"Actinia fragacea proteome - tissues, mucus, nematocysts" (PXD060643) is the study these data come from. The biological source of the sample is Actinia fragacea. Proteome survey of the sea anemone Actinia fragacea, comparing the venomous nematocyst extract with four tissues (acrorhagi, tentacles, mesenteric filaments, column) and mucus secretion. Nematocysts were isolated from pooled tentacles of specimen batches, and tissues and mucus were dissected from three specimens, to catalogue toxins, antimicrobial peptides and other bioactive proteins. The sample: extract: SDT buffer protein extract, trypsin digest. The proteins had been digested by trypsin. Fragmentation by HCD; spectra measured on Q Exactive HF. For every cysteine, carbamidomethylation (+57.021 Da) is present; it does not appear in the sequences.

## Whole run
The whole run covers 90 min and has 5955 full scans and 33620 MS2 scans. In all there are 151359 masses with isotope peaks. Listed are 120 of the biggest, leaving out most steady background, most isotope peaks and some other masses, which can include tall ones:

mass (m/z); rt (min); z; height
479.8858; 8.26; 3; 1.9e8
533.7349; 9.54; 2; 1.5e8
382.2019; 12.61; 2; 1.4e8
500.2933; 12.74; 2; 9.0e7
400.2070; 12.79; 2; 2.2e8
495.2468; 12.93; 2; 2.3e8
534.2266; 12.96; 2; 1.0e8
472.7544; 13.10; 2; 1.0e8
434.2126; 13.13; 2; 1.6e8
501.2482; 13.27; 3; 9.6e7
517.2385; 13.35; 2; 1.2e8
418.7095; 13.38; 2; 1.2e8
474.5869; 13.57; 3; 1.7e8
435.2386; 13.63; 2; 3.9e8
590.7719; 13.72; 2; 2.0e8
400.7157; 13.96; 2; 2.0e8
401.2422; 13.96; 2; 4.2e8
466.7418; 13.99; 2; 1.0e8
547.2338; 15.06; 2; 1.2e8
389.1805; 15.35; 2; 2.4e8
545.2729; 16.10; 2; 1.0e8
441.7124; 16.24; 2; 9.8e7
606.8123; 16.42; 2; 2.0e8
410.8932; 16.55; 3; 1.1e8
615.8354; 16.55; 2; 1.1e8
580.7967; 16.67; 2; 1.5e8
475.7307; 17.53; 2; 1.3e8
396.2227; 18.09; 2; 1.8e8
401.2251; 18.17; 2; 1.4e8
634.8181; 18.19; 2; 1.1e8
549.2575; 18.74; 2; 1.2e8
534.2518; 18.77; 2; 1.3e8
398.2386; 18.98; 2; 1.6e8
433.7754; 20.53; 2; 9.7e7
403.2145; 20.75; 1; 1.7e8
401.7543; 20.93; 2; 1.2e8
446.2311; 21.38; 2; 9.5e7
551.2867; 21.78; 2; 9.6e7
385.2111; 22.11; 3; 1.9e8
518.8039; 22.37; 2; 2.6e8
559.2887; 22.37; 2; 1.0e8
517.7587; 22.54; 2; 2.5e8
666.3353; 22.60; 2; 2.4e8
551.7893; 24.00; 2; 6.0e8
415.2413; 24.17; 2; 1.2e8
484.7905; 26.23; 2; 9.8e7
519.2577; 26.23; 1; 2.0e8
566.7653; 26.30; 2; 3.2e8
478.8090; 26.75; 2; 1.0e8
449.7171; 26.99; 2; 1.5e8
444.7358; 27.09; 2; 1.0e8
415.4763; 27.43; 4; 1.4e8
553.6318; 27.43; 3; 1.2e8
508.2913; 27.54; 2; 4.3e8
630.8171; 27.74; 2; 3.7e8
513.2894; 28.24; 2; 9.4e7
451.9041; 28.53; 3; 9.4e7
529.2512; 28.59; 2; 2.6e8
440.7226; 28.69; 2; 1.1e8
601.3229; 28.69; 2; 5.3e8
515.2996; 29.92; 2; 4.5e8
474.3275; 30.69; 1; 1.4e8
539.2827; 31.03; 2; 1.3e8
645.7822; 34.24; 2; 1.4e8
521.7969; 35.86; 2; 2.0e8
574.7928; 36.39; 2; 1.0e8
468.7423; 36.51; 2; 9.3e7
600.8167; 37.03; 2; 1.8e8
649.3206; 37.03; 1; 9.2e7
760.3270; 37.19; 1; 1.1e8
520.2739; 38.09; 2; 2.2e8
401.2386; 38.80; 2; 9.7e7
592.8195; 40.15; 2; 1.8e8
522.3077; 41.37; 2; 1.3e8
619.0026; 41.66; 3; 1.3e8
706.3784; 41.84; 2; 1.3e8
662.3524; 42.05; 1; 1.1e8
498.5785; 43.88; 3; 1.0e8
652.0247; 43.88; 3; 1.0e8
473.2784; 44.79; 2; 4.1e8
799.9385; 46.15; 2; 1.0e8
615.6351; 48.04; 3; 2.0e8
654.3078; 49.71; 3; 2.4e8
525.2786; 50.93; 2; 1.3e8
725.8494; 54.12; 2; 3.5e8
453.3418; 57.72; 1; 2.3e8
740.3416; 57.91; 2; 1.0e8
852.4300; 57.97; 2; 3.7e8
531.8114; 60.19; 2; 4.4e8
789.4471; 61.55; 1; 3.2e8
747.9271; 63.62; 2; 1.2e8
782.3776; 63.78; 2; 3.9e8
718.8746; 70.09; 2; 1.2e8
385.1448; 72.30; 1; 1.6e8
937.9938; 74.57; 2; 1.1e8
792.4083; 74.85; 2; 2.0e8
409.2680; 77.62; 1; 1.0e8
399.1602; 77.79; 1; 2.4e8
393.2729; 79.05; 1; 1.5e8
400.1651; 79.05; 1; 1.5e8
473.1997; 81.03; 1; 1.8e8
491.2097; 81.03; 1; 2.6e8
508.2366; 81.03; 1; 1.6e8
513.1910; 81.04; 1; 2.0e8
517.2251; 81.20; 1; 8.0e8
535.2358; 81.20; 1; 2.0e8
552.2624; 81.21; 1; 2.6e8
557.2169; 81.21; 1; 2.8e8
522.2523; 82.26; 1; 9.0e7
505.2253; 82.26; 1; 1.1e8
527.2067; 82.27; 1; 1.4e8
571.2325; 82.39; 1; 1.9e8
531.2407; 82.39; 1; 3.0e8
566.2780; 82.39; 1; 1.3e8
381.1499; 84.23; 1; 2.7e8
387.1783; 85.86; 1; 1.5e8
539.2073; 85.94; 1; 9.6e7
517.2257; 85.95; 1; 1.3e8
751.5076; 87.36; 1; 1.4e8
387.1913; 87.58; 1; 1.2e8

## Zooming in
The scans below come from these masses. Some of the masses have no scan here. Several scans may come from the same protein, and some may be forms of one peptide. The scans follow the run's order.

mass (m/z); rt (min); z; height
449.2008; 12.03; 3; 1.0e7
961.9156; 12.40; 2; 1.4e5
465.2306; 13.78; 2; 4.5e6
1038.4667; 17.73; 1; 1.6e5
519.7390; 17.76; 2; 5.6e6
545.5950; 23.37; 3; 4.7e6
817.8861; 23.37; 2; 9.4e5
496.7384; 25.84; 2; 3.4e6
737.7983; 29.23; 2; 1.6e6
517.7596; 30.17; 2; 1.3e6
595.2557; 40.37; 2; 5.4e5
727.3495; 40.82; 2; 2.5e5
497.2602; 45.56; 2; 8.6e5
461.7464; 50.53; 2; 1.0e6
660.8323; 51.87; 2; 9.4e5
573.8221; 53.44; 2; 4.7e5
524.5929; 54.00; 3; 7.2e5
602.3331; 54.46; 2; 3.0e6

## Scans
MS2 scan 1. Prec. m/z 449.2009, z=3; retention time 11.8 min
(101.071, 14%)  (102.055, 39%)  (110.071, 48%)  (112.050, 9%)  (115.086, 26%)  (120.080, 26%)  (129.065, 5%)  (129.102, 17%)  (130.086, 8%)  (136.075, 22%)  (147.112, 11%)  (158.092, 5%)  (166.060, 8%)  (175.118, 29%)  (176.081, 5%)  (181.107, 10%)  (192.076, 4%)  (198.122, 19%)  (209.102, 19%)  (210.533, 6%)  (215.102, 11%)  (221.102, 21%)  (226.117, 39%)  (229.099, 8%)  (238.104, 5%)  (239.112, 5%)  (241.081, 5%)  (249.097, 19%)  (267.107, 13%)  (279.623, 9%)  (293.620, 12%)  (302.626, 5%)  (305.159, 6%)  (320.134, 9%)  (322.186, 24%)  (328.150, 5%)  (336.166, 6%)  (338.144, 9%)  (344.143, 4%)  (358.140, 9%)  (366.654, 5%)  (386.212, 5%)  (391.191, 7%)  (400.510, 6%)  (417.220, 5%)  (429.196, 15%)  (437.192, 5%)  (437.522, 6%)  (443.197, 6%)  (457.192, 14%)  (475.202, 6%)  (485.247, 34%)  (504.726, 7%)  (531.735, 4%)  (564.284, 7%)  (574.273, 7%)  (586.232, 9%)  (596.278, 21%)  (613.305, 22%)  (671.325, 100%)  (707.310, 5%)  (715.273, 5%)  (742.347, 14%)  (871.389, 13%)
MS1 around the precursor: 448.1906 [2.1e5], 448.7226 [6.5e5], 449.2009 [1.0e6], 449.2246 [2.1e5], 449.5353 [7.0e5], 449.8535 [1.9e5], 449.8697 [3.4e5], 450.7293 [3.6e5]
Putative peptide: EHAHEEQYFR (99%)
Source protein: ATP synthase F1 subunit epsilon (LOC116298165, A0A6P8I3I4, Actinia tenebrosa)
Assigned peaks:
| m/z | ion |
|---|---|
| 110.071 | immonium H |
| 102.055 | a1 |
| 485.247 | y3 |
| 175.118 | y1 |
| 120.080 | immonium F |
| 322.186 | y2 |
| 613.305 | y4 |
| 136.075 | immonium Y |
| 596.278 | y4-NH3 |
| 209.102 | internal HA |
| 249.097 | b2-H2O |
| 742.347 | y5 |
| 457.192 | b4-H2O |
| 101.071 | immonium Q |
| 267.107 | b2 |
| 871.389 | y6 |
| 293.620 | b5-H2O++ |
| 181.107 | internal HA-CO |
| 320.134 | b3-H2O |
| 338.144 | b3 |
| 358.140 | b6-H2O++ |
| 229.099 | b4-H2O++ |
| 504.726 | y7++ |
| 475.202 | b4 |
| 443.197 | parent-H2O+++ |
| 305.159 | y2-NH3 |
| 158.092 | y1-NH3 |
| 302.626 | b5++ |
| 238.104 | b4++ |
| 239.112 | a2 |
| 715.273 | b6-H2O |
| 531.735 | y8-NH3++ |

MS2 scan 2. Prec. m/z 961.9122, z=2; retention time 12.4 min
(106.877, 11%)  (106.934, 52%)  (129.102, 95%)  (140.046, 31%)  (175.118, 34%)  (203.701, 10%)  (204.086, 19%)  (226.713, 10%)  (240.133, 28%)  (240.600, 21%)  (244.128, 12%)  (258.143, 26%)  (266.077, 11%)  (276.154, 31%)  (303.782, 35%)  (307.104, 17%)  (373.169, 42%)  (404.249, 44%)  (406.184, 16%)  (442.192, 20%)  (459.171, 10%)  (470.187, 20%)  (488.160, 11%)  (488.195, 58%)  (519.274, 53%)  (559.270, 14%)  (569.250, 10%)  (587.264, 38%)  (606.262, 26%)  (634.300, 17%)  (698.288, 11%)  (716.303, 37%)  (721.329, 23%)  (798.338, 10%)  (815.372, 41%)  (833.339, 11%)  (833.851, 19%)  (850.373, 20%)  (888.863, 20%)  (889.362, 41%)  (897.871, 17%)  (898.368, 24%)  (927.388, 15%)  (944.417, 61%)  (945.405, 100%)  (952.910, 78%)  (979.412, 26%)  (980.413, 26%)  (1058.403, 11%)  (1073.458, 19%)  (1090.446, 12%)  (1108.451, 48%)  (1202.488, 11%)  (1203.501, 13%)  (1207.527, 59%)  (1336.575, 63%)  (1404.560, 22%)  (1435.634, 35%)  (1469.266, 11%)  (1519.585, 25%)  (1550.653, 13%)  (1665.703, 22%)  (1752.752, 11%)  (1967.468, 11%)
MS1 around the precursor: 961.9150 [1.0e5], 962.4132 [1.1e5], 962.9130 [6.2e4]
Putative peptide: unknown

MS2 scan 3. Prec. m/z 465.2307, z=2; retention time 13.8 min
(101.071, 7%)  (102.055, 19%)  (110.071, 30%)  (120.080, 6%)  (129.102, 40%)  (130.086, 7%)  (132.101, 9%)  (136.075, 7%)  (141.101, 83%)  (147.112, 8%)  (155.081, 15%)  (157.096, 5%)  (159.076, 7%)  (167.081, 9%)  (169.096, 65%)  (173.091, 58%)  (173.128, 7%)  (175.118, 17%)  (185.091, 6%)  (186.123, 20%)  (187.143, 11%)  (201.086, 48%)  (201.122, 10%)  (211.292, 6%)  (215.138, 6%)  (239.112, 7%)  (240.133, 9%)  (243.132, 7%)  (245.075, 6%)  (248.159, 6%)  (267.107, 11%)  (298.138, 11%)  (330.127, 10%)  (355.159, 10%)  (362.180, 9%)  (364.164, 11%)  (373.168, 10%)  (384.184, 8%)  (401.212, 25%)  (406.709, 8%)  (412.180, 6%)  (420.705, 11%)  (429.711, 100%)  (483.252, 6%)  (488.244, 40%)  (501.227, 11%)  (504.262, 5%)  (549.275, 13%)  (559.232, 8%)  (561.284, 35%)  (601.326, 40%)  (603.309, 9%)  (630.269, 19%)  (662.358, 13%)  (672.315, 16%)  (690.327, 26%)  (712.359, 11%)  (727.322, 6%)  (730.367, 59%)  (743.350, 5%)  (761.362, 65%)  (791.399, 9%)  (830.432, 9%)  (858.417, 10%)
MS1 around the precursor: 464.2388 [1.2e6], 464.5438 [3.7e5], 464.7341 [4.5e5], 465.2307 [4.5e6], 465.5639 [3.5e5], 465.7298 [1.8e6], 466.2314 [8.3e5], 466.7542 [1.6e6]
Putative peptide: APAEGKDEL (99%)
Source protein: Endoplasmin-like (LOC116304863, A0A6P8IX34, Actinia tenebrosa)
Assigned peaks:
| m/z | ion |
|---|---|
| 429.711 | y8++ |
| 141.101 | a2 |
| 169.096 | b2 |
| 761.362 | y7 |
| 561.284 | y5 |
| 690.327 | y6 |
| 102.055 | immonium E |
| 672.315 | y6-H2O |
| 420.705 | y8-H2O++ |
| 298.138 | internal PAE |
| 373.168 | internal KDE |
| 858.417 | y8 |
| 355.159 | internal PAEG |
| 132.101 | y1 |
| 240.133 | b3 |
| 243.132 | y2-H2O |
| 483.252 | internal PAEGK |
| 743.350 | y7-H2O |
| 504.262 | y4 |

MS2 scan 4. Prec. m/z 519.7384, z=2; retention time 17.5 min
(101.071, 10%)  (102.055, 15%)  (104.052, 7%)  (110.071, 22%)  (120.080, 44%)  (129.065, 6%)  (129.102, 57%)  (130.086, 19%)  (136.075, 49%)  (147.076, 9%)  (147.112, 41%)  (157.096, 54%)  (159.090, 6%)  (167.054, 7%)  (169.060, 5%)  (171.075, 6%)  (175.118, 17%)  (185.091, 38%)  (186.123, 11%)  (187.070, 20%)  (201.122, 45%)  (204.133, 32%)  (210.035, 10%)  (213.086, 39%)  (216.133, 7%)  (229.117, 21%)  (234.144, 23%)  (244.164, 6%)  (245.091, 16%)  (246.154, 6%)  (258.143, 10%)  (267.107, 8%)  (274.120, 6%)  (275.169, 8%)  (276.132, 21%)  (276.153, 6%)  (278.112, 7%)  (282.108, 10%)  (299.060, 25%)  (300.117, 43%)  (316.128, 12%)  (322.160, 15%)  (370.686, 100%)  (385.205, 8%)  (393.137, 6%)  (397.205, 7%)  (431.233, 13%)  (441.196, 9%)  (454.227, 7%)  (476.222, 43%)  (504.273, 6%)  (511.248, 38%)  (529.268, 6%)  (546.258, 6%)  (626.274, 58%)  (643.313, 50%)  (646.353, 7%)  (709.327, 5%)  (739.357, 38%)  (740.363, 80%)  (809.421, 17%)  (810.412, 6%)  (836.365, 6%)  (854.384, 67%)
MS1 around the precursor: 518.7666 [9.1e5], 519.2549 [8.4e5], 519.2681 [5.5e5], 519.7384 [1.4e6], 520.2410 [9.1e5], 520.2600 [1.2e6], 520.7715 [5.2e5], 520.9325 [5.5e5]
Putative peptide: SPDIDGGYSK (99%)
Source protein: Coadhesin-like (LOC116295811, A0A6P8I3W4, Actinia tenebrosa)
Assigned peaks:
| m/z | ion |
|---|---|
| 854.384 | y8 |
| 626.274 | y6 |
| 129.102 | y1-H2O |
| 157.096 | a2 |
| 136.075 | immonium Y |
| 300.117 | b3 |
| 476.222 | y9++ |
| 147.112 | y1 |
| 511.248 | y5 |
| 185.091 | b2 |
| 739.357 | y7 |
| 234.144 | y2 |
| 130.086 | y1-NH3 |
| 282.108 | b3-H2O |
| 441.196 | internal PDID |
| 454.227 | y4 |
| 278.112 | internal GGY |
| 216.133 | y2-H2O |
| 397.205 | y3 |
| 393.137 | internal DGGY |

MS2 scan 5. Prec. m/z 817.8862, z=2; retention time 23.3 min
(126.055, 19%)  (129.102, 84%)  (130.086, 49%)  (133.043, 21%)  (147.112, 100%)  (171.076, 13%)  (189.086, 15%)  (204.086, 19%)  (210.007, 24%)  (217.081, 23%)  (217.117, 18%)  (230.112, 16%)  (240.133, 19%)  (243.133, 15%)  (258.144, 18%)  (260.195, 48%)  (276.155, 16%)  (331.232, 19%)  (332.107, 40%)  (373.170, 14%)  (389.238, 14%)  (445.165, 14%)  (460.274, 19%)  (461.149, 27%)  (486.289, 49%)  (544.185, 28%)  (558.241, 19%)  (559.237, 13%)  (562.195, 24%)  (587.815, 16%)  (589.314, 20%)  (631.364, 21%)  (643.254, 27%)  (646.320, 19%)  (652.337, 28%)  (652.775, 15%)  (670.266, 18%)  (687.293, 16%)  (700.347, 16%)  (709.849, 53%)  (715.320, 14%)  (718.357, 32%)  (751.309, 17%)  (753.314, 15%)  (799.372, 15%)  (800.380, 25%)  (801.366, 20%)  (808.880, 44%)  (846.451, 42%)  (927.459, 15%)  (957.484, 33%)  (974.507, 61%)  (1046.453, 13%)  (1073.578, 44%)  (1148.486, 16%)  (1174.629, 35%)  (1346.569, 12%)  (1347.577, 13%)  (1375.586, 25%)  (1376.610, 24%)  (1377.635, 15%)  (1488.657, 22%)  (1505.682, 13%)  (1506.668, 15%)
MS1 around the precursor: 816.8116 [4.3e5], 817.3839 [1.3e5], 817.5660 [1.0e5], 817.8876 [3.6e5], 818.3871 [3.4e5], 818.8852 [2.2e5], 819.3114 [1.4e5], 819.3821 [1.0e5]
Putative peptide: TDDETVQKEEEAIK (99%)
Source protein: Endoplasmin-like (LOC116304863, A0A6P8IX34, Actinia tenebrosa)
Assigned peaks:
| m/z | ion |
|---|---|
| 147.112 | y1 |
| 129.102 | y1-H2O |
| 974.507 | y8 |
| 709.849 | y12++ |
| 130.086 | y1-NH3 |
| 260.195 | y2 |
| 808.880 | parent-H2O++ |
| 1073.578 | y9 |
| 846.451 | y7 |
| 332.107 | b3 |
| 1174.629 | y10 |
| 957.484 | y8-NH3 |
| 718.357 | y6 |
| 544.185 | b5-H2O |
| 652.337 | y11++ |
| 643.254 | b6-H2O |
| 461.149 | b4 |
| 1375.586 | b12 |
| 562.195 | b5 |
| 217.081 | b2 |
| 1488.657 | b13 |
| 589.314 | y5 |
| 240.133 | internal KE-H2O |
| 331.232 | y3 |
| 460.274 | y4 |
| 258.144 | internal KE |
| 587.815 | y10++ |
| 700.347 | y6-H2O |
| 189.086 | a2 |
| 652.775 | b11++ |
| 1046.453 | b9 |
| 1347.577 | a12 |

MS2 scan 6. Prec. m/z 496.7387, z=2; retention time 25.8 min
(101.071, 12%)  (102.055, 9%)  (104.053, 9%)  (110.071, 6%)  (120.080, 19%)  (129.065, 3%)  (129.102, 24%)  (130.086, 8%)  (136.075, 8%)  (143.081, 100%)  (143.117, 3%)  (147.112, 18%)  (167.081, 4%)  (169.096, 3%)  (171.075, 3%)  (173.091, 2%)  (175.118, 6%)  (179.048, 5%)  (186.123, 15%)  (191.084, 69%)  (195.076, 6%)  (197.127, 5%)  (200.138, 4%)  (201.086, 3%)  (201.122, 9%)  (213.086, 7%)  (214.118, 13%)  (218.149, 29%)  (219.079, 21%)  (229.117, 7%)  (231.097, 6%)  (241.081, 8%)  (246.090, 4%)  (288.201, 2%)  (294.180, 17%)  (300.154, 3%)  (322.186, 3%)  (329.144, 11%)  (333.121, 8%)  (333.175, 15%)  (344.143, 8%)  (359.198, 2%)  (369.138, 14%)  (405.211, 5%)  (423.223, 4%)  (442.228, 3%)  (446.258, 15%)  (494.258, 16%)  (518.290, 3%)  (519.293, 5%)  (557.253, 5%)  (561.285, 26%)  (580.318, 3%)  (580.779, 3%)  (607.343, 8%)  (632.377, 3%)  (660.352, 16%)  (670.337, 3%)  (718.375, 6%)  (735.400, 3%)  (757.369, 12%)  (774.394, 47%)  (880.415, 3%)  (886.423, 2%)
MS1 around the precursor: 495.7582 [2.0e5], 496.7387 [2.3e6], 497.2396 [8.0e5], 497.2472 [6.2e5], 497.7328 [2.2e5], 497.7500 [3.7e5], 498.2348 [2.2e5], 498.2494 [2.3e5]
Putative peptide: SMNVDLDAK (99%)
Source protein: Endoplasmin-like (LOC116304863, A0A6P8IX34, Actinia tenebrosa)
Assigned peaks:
| m/z | ion |
|---|---|
| 191.084 | a2 |
| 774.394 | y7 |
| 218.149 | y2 |
| 561.285 | y5 |
| 129.102 | y1-H2O |
| 219.079 | b2 |
| 147.112 | y1 |
| 660.352 | y6 |
| 446.258 | y4 |
| 186.123 | internal NV-CO |
| 333.175 | y3 |
| 214.118 | internal NV |
| 757.369 | y7-NH3 |
| 329.144 | internal NVD |
| 104.053 | immonium M |
| 201.122 | y2-NH3 |
| 333.121 | b3 |
| 130.086 | y1-NH3 |
| 344.143 | internal DLD |
| 229.117 | internal DL |
| 200.138 | y2-H2O |
| 246.090 | internal MN |
| 442.228 | internal NVDL |
| 300.154 | internal LDA |

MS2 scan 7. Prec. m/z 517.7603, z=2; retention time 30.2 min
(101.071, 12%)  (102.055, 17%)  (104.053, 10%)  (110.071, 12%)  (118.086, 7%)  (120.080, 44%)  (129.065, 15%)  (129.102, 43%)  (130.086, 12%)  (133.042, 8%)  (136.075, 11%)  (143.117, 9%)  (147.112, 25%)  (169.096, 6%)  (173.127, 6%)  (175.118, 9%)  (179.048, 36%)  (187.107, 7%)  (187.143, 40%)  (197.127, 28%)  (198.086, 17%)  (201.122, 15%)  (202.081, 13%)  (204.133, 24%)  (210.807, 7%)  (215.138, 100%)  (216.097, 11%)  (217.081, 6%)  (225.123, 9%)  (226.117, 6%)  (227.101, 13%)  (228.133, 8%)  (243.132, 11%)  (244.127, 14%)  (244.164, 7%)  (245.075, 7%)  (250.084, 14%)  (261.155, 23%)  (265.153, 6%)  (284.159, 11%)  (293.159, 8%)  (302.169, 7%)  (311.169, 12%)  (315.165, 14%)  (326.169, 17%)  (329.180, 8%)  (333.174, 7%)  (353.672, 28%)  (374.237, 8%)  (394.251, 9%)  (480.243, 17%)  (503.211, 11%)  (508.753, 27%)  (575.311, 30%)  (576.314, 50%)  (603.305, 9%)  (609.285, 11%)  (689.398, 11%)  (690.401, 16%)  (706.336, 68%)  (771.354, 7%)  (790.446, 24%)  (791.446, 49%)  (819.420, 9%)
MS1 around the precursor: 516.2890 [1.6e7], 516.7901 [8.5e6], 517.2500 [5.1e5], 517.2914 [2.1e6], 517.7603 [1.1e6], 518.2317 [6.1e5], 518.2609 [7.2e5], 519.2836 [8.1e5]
Putative peptide: QSLPEFEGK (99%)
Source protein: Endoplasmin-like (LOC116304863, A0A6P8IX34, Actinia tenebrosa)
Assigned peaks:
| m/z | ion |
|---|---|
| 706.336 | y6 |
| 120.080 | immonium F |
| 129.102 | y1-H2O |
| 353.672 | y6++ |
| 508.753 | parent-H2O++ |
| 147.112 | y1 |
| 204.133 | y2 |
| 102.055 | immonium E |
| 198.086 | b2-H2O |
| 480.243 | y4 |
| 315.165 | y3-H2O |
| 311.169 | b3-H2O |
| 130.086 | y1-NH3 |
| 101.071 | a1 |
| 609.285 | y5 |
| 503.211 | internal PEFE |
| 216.097 | b2 |
| 819.420 | y7 |
| 329.180 | b3 |
| 333.174 | y3 |
| 187.107 | y2-NH3 |

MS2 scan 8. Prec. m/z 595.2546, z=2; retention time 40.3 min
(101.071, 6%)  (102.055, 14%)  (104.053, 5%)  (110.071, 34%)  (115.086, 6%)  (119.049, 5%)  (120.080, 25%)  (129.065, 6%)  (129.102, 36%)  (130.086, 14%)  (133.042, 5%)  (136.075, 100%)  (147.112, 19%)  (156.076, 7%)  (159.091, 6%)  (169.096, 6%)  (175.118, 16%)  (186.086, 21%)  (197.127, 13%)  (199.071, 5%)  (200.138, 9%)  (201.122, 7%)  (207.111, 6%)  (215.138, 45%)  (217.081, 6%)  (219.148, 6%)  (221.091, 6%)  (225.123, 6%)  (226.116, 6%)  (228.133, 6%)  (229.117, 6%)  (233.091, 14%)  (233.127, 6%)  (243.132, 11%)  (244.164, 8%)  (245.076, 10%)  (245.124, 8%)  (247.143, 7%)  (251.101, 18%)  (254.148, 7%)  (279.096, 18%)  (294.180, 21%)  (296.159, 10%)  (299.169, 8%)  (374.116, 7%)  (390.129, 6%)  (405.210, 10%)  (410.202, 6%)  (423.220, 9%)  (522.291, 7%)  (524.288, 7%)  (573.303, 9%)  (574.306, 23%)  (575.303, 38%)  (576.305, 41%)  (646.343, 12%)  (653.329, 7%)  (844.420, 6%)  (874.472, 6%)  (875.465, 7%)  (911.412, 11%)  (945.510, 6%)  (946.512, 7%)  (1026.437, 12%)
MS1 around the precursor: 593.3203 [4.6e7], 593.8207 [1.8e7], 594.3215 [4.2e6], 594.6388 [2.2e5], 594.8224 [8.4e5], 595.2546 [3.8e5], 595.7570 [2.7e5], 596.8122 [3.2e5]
Putative peptide: YDEEMVEFK (99%)
Source protein: Transcription factor A, mitochondrial-like (LOC116297037, A0A6P8I7K1, Actinia tenebrosa)
Assigned peaks:
| m/z | ion |
|---|---|
| 136.075 | immonium Y |
| 129.102 | y1-H2O |
| 120.080 | immonium F |
| 294.180 | y2 |
| 147.112 | y1 |
| 279.096 | b2 |
| 251.101 | a2 |
| 102.055 | immonium E |
| 130.086 | y1-NH3 |
| 1026.437 | y8 |
| 911.412 | y7 |
| 405.210 | y3-H2O |
| 423.220 | y3 |
| 374.116 | internal DEE |
| 653.329 | y5 |
| 522.291 | y4 |
| 390.129 | b3-H2O |
| 104.053 | immonium M |

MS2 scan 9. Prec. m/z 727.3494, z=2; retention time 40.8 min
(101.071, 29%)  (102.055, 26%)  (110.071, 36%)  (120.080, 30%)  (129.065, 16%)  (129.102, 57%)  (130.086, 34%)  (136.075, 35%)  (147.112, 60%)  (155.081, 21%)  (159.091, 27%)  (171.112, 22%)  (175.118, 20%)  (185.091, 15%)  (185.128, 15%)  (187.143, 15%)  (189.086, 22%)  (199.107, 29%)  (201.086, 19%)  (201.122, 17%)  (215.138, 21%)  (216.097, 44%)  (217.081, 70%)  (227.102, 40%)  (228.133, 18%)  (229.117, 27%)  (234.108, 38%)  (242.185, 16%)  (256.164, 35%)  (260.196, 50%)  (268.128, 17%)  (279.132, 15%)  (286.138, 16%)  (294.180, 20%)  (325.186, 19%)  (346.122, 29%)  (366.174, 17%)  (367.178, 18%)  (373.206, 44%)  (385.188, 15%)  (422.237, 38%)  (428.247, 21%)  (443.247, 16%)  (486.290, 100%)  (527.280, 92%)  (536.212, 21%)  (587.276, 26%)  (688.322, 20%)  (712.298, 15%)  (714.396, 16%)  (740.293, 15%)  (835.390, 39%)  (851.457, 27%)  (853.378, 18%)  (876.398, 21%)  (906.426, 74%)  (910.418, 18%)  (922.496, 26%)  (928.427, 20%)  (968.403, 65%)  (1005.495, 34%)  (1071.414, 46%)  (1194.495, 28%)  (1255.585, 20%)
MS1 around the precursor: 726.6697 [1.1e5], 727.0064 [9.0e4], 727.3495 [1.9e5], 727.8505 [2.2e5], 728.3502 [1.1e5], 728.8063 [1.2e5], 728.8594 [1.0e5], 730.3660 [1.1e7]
Putative peptide: SEEWAHLDPEIK (99%)
Source protein: Transcription factor A, mitochondrial-like (LOC116297037, A0A6P8I7K1, Actinia tenebrosa)
Assigned peaks:
| m/z | ion |
|---|---|
| 486.290 | y4 |
| 217.081 | b2 |
| 968.403 | b8 |
| 147.112 | y1 |
| 129.102 | y1-H2O |
| 260.196 | y2 |
| 110.071 | immonium H |
| 130.086 | y1-NH3 |
| 346.122 | b3 |
| 1194.495 | b10 |
| 159.091 | immonium W |
| 851.457 | y7 |
| 102.055 | immonium E |
| 922.496 | y8 |
| 189.086 | a2 |
| 853.378 | b7 |
| 366.174 | internal HLD |
| 714.396 | y6 |
| 242.185 | y2-H2O |
| 740.293 | b6 |
| 712.298 | a6 |

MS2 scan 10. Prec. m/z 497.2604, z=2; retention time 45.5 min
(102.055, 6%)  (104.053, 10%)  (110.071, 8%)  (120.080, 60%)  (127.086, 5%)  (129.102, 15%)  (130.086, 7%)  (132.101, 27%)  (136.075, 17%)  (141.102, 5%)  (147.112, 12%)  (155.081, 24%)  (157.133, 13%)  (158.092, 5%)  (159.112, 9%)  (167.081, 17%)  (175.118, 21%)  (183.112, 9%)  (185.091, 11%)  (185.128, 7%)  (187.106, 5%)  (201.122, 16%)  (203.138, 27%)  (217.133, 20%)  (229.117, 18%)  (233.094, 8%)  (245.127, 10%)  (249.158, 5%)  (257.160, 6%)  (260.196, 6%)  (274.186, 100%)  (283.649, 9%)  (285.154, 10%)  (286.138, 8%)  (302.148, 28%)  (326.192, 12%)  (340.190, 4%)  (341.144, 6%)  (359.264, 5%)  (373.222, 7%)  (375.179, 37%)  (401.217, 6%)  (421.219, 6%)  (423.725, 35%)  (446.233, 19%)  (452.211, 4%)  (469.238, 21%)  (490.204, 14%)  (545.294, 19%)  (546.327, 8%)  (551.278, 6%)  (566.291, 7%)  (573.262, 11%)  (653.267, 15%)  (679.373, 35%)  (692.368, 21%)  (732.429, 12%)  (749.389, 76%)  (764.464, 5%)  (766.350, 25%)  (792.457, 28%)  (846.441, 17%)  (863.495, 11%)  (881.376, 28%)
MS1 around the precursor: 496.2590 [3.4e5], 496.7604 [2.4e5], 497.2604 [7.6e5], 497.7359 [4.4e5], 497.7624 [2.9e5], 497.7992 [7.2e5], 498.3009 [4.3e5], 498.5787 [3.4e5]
Putative peptide: FPGFVGDVR (99%)
Source protein: Alanine--glyoxylate aminotransferase 2, mitochondrial (LOC116306337, A0A6P8J3S5, Actinia tenebrosa)
Assigned peaks:
| m/z | ion |
|---|---|
| 274.186 | y2 |
| 749.389 | y7 |
| 120.080 | immonium F |
| 423.725 | y8++ |
| 302.148 | b3 |
| 155.081 | internal PG |
| 175.118 | y1 |
| 692.368 | y6 |
| 217.133 | a2 |
| 446.233 | y4 |
| 846.441 | y8 |
| 573.262 | internal PGFVGD |
| 245.127 | b2 |
| 257.160 | y2-NH3 |
| 401.217 | internal PGFV |
| 127.086 | internal PG-CO |
| 158.092 | y1-NH3 |

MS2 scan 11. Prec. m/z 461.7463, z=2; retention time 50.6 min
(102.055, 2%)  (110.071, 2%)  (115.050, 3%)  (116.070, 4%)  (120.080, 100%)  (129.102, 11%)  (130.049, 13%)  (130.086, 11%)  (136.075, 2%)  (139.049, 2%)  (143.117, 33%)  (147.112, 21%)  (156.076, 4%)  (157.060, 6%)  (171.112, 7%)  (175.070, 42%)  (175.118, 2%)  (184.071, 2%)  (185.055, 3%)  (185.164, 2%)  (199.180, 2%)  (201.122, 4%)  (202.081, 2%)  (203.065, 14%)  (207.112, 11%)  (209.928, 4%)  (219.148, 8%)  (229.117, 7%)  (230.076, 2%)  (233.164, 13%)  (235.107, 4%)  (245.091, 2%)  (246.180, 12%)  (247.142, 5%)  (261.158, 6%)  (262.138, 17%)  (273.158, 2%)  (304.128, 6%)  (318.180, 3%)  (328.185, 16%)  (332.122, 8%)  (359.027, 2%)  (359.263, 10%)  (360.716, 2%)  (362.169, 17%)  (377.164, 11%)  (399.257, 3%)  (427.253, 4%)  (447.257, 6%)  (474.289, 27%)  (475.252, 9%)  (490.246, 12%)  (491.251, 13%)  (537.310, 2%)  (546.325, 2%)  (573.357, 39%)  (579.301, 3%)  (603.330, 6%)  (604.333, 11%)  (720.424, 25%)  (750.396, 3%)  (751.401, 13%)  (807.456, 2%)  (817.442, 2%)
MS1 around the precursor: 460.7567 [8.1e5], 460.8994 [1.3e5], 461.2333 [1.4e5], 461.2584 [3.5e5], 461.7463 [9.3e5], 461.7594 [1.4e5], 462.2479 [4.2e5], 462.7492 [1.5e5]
Putative peptide: DSFVDLVK (99%)
Source protein: Coadhesin-like (LOC116295811, A0A6P8I3W4, Actinia tenebrosa)
Assigned peaks:
| m/z | ion |
|---|---|
| 120.080 | immonium F |
| 175.070 | a2 |
| 573.357 | y5 |
| 474.289 | y4 |
| 720.424 | y6 |
| 147.112 | y1 |
| 362.169 | internal FVD |
| 328.185 | internal VDL |
| 203.065 | b2 |
| 246.180 | y2 |
| 207.112 | internal SF-CO |
| 129.102 | y1-H2O |
| 130.086 | y1-NH3 |
| 359.263 | y3 |
| 475.252 | internal FVDL |
| 219.148 | internal FV-CO |
| 332.122 | b3-H2O |
| 229.117 | internal DL |
| 247.142 | internal FV |
| 235.107 | internal SF |
| 427.253 | internal VDLV |
| 201.122 | internal DL-CO |
| 185.055 | b2-H2O |
| 360.716 | y6++ |
| 807.456 | y7 |

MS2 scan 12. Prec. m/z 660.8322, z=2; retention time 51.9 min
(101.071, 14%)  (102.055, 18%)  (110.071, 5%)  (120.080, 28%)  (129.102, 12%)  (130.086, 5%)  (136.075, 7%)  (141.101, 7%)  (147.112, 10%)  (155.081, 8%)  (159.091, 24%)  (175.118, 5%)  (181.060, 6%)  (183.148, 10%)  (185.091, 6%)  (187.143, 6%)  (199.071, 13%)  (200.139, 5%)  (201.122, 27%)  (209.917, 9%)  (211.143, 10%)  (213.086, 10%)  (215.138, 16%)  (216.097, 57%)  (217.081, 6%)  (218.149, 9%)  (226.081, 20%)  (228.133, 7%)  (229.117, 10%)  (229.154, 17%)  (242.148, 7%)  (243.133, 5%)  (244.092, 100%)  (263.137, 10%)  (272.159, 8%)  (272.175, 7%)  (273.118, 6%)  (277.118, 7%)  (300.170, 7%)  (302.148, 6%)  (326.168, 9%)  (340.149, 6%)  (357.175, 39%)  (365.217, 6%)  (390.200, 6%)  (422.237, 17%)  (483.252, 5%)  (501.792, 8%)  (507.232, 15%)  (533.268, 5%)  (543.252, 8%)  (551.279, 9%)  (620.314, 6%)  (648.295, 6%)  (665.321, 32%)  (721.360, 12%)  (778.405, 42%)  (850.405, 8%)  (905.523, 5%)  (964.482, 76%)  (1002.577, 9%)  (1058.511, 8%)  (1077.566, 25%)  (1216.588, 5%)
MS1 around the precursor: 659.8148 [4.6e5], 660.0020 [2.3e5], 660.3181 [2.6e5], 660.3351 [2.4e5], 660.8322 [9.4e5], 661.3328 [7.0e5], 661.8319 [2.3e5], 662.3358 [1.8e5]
Putative peptide: NEIWLNEGFAK (99%)
Source protein: Aminopeptidase (LOC116303662, A0A6P8IQB2, Actinia tenebrosa)
Assigned peaks:
| m/z | ion |
|---|---|
| 244.092 | b2 |
| 964.482 | y8 |
| 216.097 | a2 |
| 778.405 | y7 |
| 357.175 | b3 |
| 665.321 | y6 |
| 120.080 | immonium F |
| 201.122 | y2-NH3 |
| 1077.566 | y9 |
| 159.091 | immonium W |
| 226.081 | b2-H2O |
| 102.055 | immonium E |
| 422.237 | y4 |
| 215.138 | internal EI-CO |
| 129.102 | y1-H2O |
| 147.112 | y1 |
| 551.279 | y5 |
| 218.149 | y2 |
| 543.252 | b4 |
| 228.133 | internal LN |
| 300.170 | internal IW |
| 272.175 | internal IW-CO |
| 340.149 | b3-NH3 |
| 365.217 | y3 |
| 648.295 | y6-NH3 |
| 130.086 | y1-NH3 |
| 533.268 | y5-H2O |
| 200.139 | y2-H2O |
| 243.133 | internal EI |

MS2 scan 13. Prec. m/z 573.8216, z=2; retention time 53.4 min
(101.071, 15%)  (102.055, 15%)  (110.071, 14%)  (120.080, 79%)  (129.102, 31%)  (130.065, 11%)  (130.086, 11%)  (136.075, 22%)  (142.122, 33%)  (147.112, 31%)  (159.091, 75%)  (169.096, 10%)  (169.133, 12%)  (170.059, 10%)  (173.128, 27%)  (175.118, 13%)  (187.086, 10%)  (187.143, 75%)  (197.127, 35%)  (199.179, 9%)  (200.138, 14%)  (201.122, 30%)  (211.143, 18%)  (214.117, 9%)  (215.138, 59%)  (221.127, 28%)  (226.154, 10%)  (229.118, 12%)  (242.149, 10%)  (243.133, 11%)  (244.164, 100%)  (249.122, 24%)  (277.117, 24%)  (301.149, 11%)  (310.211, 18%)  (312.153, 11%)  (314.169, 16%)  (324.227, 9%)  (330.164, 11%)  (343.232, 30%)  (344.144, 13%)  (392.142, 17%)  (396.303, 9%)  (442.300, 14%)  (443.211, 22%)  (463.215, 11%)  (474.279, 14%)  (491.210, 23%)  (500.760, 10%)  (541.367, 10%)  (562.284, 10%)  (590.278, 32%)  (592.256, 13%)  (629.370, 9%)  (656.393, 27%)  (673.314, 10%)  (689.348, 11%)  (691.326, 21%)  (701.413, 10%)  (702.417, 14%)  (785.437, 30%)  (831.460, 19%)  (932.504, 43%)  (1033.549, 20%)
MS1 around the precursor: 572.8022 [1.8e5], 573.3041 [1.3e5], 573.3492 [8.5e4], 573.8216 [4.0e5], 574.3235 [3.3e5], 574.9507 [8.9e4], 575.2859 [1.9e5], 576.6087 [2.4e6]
Putative peptide: ITFEDVVVPK (99%)
Source protein: Medium-chain specific acyl-CoA dehydrogenase, mitochondrial (LOC116293802, A0A6P8HX40, Actinia tenebrosa)
Assigned peaks:
| m/z | ion |
|---|---|
| 244.164 | y2 |
| 120.080 | immonium F |
| 187.143 | a2 |
| 215.138 | b2 |
| 932.504 | y8 |
| 197.127 | b2-H2O |
| 129.102 | y1-H2O |
| 147.112 | y1 |
| 785.437 | y7 |
| 343.232 | y3 |
| 221.127 | internal TF-CO |
| 656.393 | y6 |
| 249.122 | internal TF |
| 277.117 | internal FE |
| 491.210 | internal FEDV |
| 443.211 | internal EDVV |
| 1033.549 | y9 |
| 392.142 | internal FED |
| 314.169 | internal DVV |
| 102.055 | immonium E |
| 442.300 | y4 |
| 344.144 | internal EDV |
| 130.086 | y1-NH3 |
| 226.154 | y2-H2O |
| 541.367 | y5 |

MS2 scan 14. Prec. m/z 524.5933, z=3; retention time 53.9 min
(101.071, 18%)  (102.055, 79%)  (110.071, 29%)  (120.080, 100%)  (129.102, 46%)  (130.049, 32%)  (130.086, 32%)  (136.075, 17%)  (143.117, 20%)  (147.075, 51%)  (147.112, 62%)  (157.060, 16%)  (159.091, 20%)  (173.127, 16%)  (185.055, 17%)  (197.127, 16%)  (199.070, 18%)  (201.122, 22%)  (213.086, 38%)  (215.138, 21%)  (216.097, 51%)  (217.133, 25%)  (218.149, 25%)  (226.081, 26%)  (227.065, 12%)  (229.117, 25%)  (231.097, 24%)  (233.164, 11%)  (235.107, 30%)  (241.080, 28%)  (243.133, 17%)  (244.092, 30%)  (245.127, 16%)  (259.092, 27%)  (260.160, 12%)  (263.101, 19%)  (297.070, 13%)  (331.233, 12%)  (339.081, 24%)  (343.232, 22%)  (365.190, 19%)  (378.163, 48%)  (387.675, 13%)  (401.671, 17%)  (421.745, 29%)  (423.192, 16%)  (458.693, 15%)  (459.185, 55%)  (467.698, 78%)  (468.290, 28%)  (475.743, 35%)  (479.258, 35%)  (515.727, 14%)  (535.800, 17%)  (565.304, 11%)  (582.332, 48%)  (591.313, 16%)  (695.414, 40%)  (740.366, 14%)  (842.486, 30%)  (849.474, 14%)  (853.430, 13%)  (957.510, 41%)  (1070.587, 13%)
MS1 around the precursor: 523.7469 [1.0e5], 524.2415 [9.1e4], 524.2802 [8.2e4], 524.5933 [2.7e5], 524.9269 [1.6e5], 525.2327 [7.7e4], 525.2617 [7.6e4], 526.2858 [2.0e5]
Putative peptide: NEEELDFLNHLAK (99%)
Source protein: Transcription factor A, mitochondrial-like (LOC116297037, A0A6P8I7K1, Actinia tenebrosa)
Assigned peaks:
| m/z | ion |
|---|---|
| 120.080 | immonium F |
| 102.055 | immonium E |
| 147.112 | y1 |
| 216.097 | a2 |
| 582.332 | y5 |
| 129.102 | y1-H2O |
| 957.510 | y8 |
| 695.414 | y6 |
| 479.258 | y8++ |
| 130.086 | y1-NH3 |
| 842.486 | y7 |
| 244.092 | b2 |
| 110.071 | immonium H |
| 421.745 | y7++ |
| 468.290 | y4 |
| 226.081 | b2-H2O |
| 218.149 | y2 |
| 201.122 | y2-NH3 |
| 365.190 | internal LNH |
| 535.800 | y9++ |
| 591.313 | y10-H2O++ |
| 1070.587 | y9 |
| 227.065 | b2-NH3 |
| 331.233 | y3 |
| 565.304 | y5-NH3 |

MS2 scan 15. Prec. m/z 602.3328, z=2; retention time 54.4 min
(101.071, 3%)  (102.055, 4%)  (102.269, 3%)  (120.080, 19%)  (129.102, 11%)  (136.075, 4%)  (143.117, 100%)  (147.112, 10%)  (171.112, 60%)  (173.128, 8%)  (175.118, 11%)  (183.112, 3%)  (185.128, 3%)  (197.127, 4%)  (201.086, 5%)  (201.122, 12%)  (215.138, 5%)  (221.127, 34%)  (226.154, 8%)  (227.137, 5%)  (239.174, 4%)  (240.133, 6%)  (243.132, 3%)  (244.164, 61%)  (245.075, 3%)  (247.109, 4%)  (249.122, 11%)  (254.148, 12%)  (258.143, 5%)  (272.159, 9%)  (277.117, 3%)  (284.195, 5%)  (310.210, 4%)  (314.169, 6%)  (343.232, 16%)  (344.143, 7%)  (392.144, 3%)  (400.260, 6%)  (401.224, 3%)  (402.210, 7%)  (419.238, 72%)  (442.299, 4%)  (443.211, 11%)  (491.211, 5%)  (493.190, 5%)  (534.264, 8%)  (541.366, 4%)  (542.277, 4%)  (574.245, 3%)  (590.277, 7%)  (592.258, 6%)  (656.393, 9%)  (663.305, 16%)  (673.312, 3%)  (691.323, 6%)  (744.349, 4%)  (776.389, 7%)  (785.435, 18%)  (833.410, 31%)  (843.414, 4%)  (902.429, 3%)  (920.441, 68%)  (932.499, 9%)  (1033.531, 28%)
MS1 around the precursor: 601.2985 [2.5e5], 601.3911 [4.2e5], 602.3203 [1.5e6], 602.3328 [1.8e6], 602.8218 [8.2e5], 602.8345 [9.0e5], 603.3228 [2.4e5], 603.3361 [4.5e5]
Against scan 13, this peptide measures about 57.02 Da heavier. Recurring here: scan 13's y1, y2, y3, y4, y5, y6, y7 and y8. Moved by the same mass: that scan's b2 to 272.159 (b3 here).
Putative peptide: GITFEDVVVPK (99%)
Source protein: Medium-chain specific acyl-CoA dehydrogenase, mitochondrial (LOC116293802, A0A6P8HX40, Actinia tenebrosa)
Assigned peaks:
| m/z | ion |
|---|---|
| 143.117 | a2 |
| 244.164 | y2 |
| 171.112 | b2 |
| 221.127 | internal TF-CO |
| 120.080 | immonium F |
| 785.435 | y7 |
| 343.232 | y3 |
| 254.148 | b3-H2O |
| 249.122 | internal TF |
| 443.211 | internal EDVV |
| 129.102 | y1-H2O |
| 147.112 | y1 |
| 272.159 | b3 |
| 656.393 | y6 |
| 932.499 | y8 |
| 226.154 | y2-H2O |
| 344.143 | internal EDV |
| 314.169 | internal DVV |
| 491.211 | internal FEDV |
| 493.190 | internal TFED |
| 215.138 | internal IT |
| 227.137 | y2-NH3 |
| 102.055 | immonium E |
| 843.414 | b8-H2O |
| 442.299 | y4 |
| 744.349 | b7-H2O |
| 541.366 | y5 |
| 197.127 | internal VP |
| 392.144 | internal FED |
| 245.075 | internal ED |
| 277.117 | internal FE |

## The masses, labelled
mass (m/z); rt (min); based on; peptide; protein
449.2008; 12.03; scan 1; EHAHEEQYFR; ATP synthase F1 subunit epsilon (A0A6P8I3I4)
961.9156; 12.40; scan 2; no label; -
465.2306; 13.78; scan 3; APAEGKDEL; Endoplasmin-like (A0A6P8IX34)
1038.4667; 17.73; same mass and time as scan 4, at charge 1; SPDIDGGYSK; Coadhesin-like (A0A6P8I3W4)
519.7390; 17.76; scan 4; SPDIDGGYSK; Coadhesin-like (A0A6P8I3W4)
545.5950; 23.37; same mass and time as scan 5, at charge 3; TDDETVQKEEEAIK; Endoplasmin-like (A0A6P8IX34)
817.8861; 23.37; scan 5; TDDETVQKEEEAIK; Endoplasmin-like (A0A6P8IX34)
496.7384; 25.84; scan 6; SMNVDLDAK; Endoplasmin-like (A0A6P8IX34)
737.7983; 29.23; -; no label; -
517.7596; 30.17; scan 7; QSLPEFEGK; Endoplasmin-like (A0A6P8IX34)
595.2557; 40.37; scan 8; YDEEMVEFK; Transcription factor A, mitochondrial-like (A0A6P8I7K1)
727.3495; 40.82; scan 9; SEEWAHLDPEIK; Transcription factor A, mitochondrial-like (A0A6P8I7K1)
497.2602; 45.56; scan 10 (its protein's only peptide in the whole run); FPGFVGDVR; Alanine--glyoxylate aminotransferase 2, mitochondrial (A0A6P8J3S5) (rests on one peptide)
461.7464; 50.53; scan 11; DSFVDLVK; Coadhesin-like (A0A6P8I3W4)
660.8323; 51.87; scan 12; NEIWLNEGFAK; Aminopeptidase (A0A6P8IQB2)
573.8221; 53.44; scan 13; ITFEDVVVPK; Medium-chain specific acyl-CoA dehydrogenase, mitochondrial (A0A6P8HX40)
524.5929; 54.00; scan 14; NEEELDFLNHLAK; Transcription factor A, mitochondrial-like (A0A6P8I7K1)
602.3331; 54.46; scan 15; GITFEDVVVPK; Medium-chain specific acyl-CoA dehydrogenase, mitochondrial (A0A6P8HX40)

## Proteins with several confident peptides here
- Scans 3, 5, 6 and 7: 4 peptides of Endoplasmin-like (LOC116304863, A0A6P8IX34, Actinia tenebrosa). These scans cover residues 51-64, 614-622, 783-791 and 851-859 of its 859 residues.
- Scans 4 and 11: 2 peptides of Coadhesin-like (LOC116295811, A0A6P8I3W4, Actinia tenebrosa). These scans cover residues 163-172 and 401-408 of its 422 residues.
- Scans 8, 9 and 14: 3 peptides of Transcription factor A, mitochondrial-like (LOC116297037, A0A6P8I7K1, Actinia tenebrosa). These scans cover residues 84-95, 102-110 and 189-201 of its 292 residues.
- Scans 13 and 15: 2 peptides of Medium-chain specific acyl-CoA dehydrogenase, mitochondrial (LOC116293802, A0A6P8HX40, Actinia tenebrosa). These scans cover residues 258-268 of its 433 residues.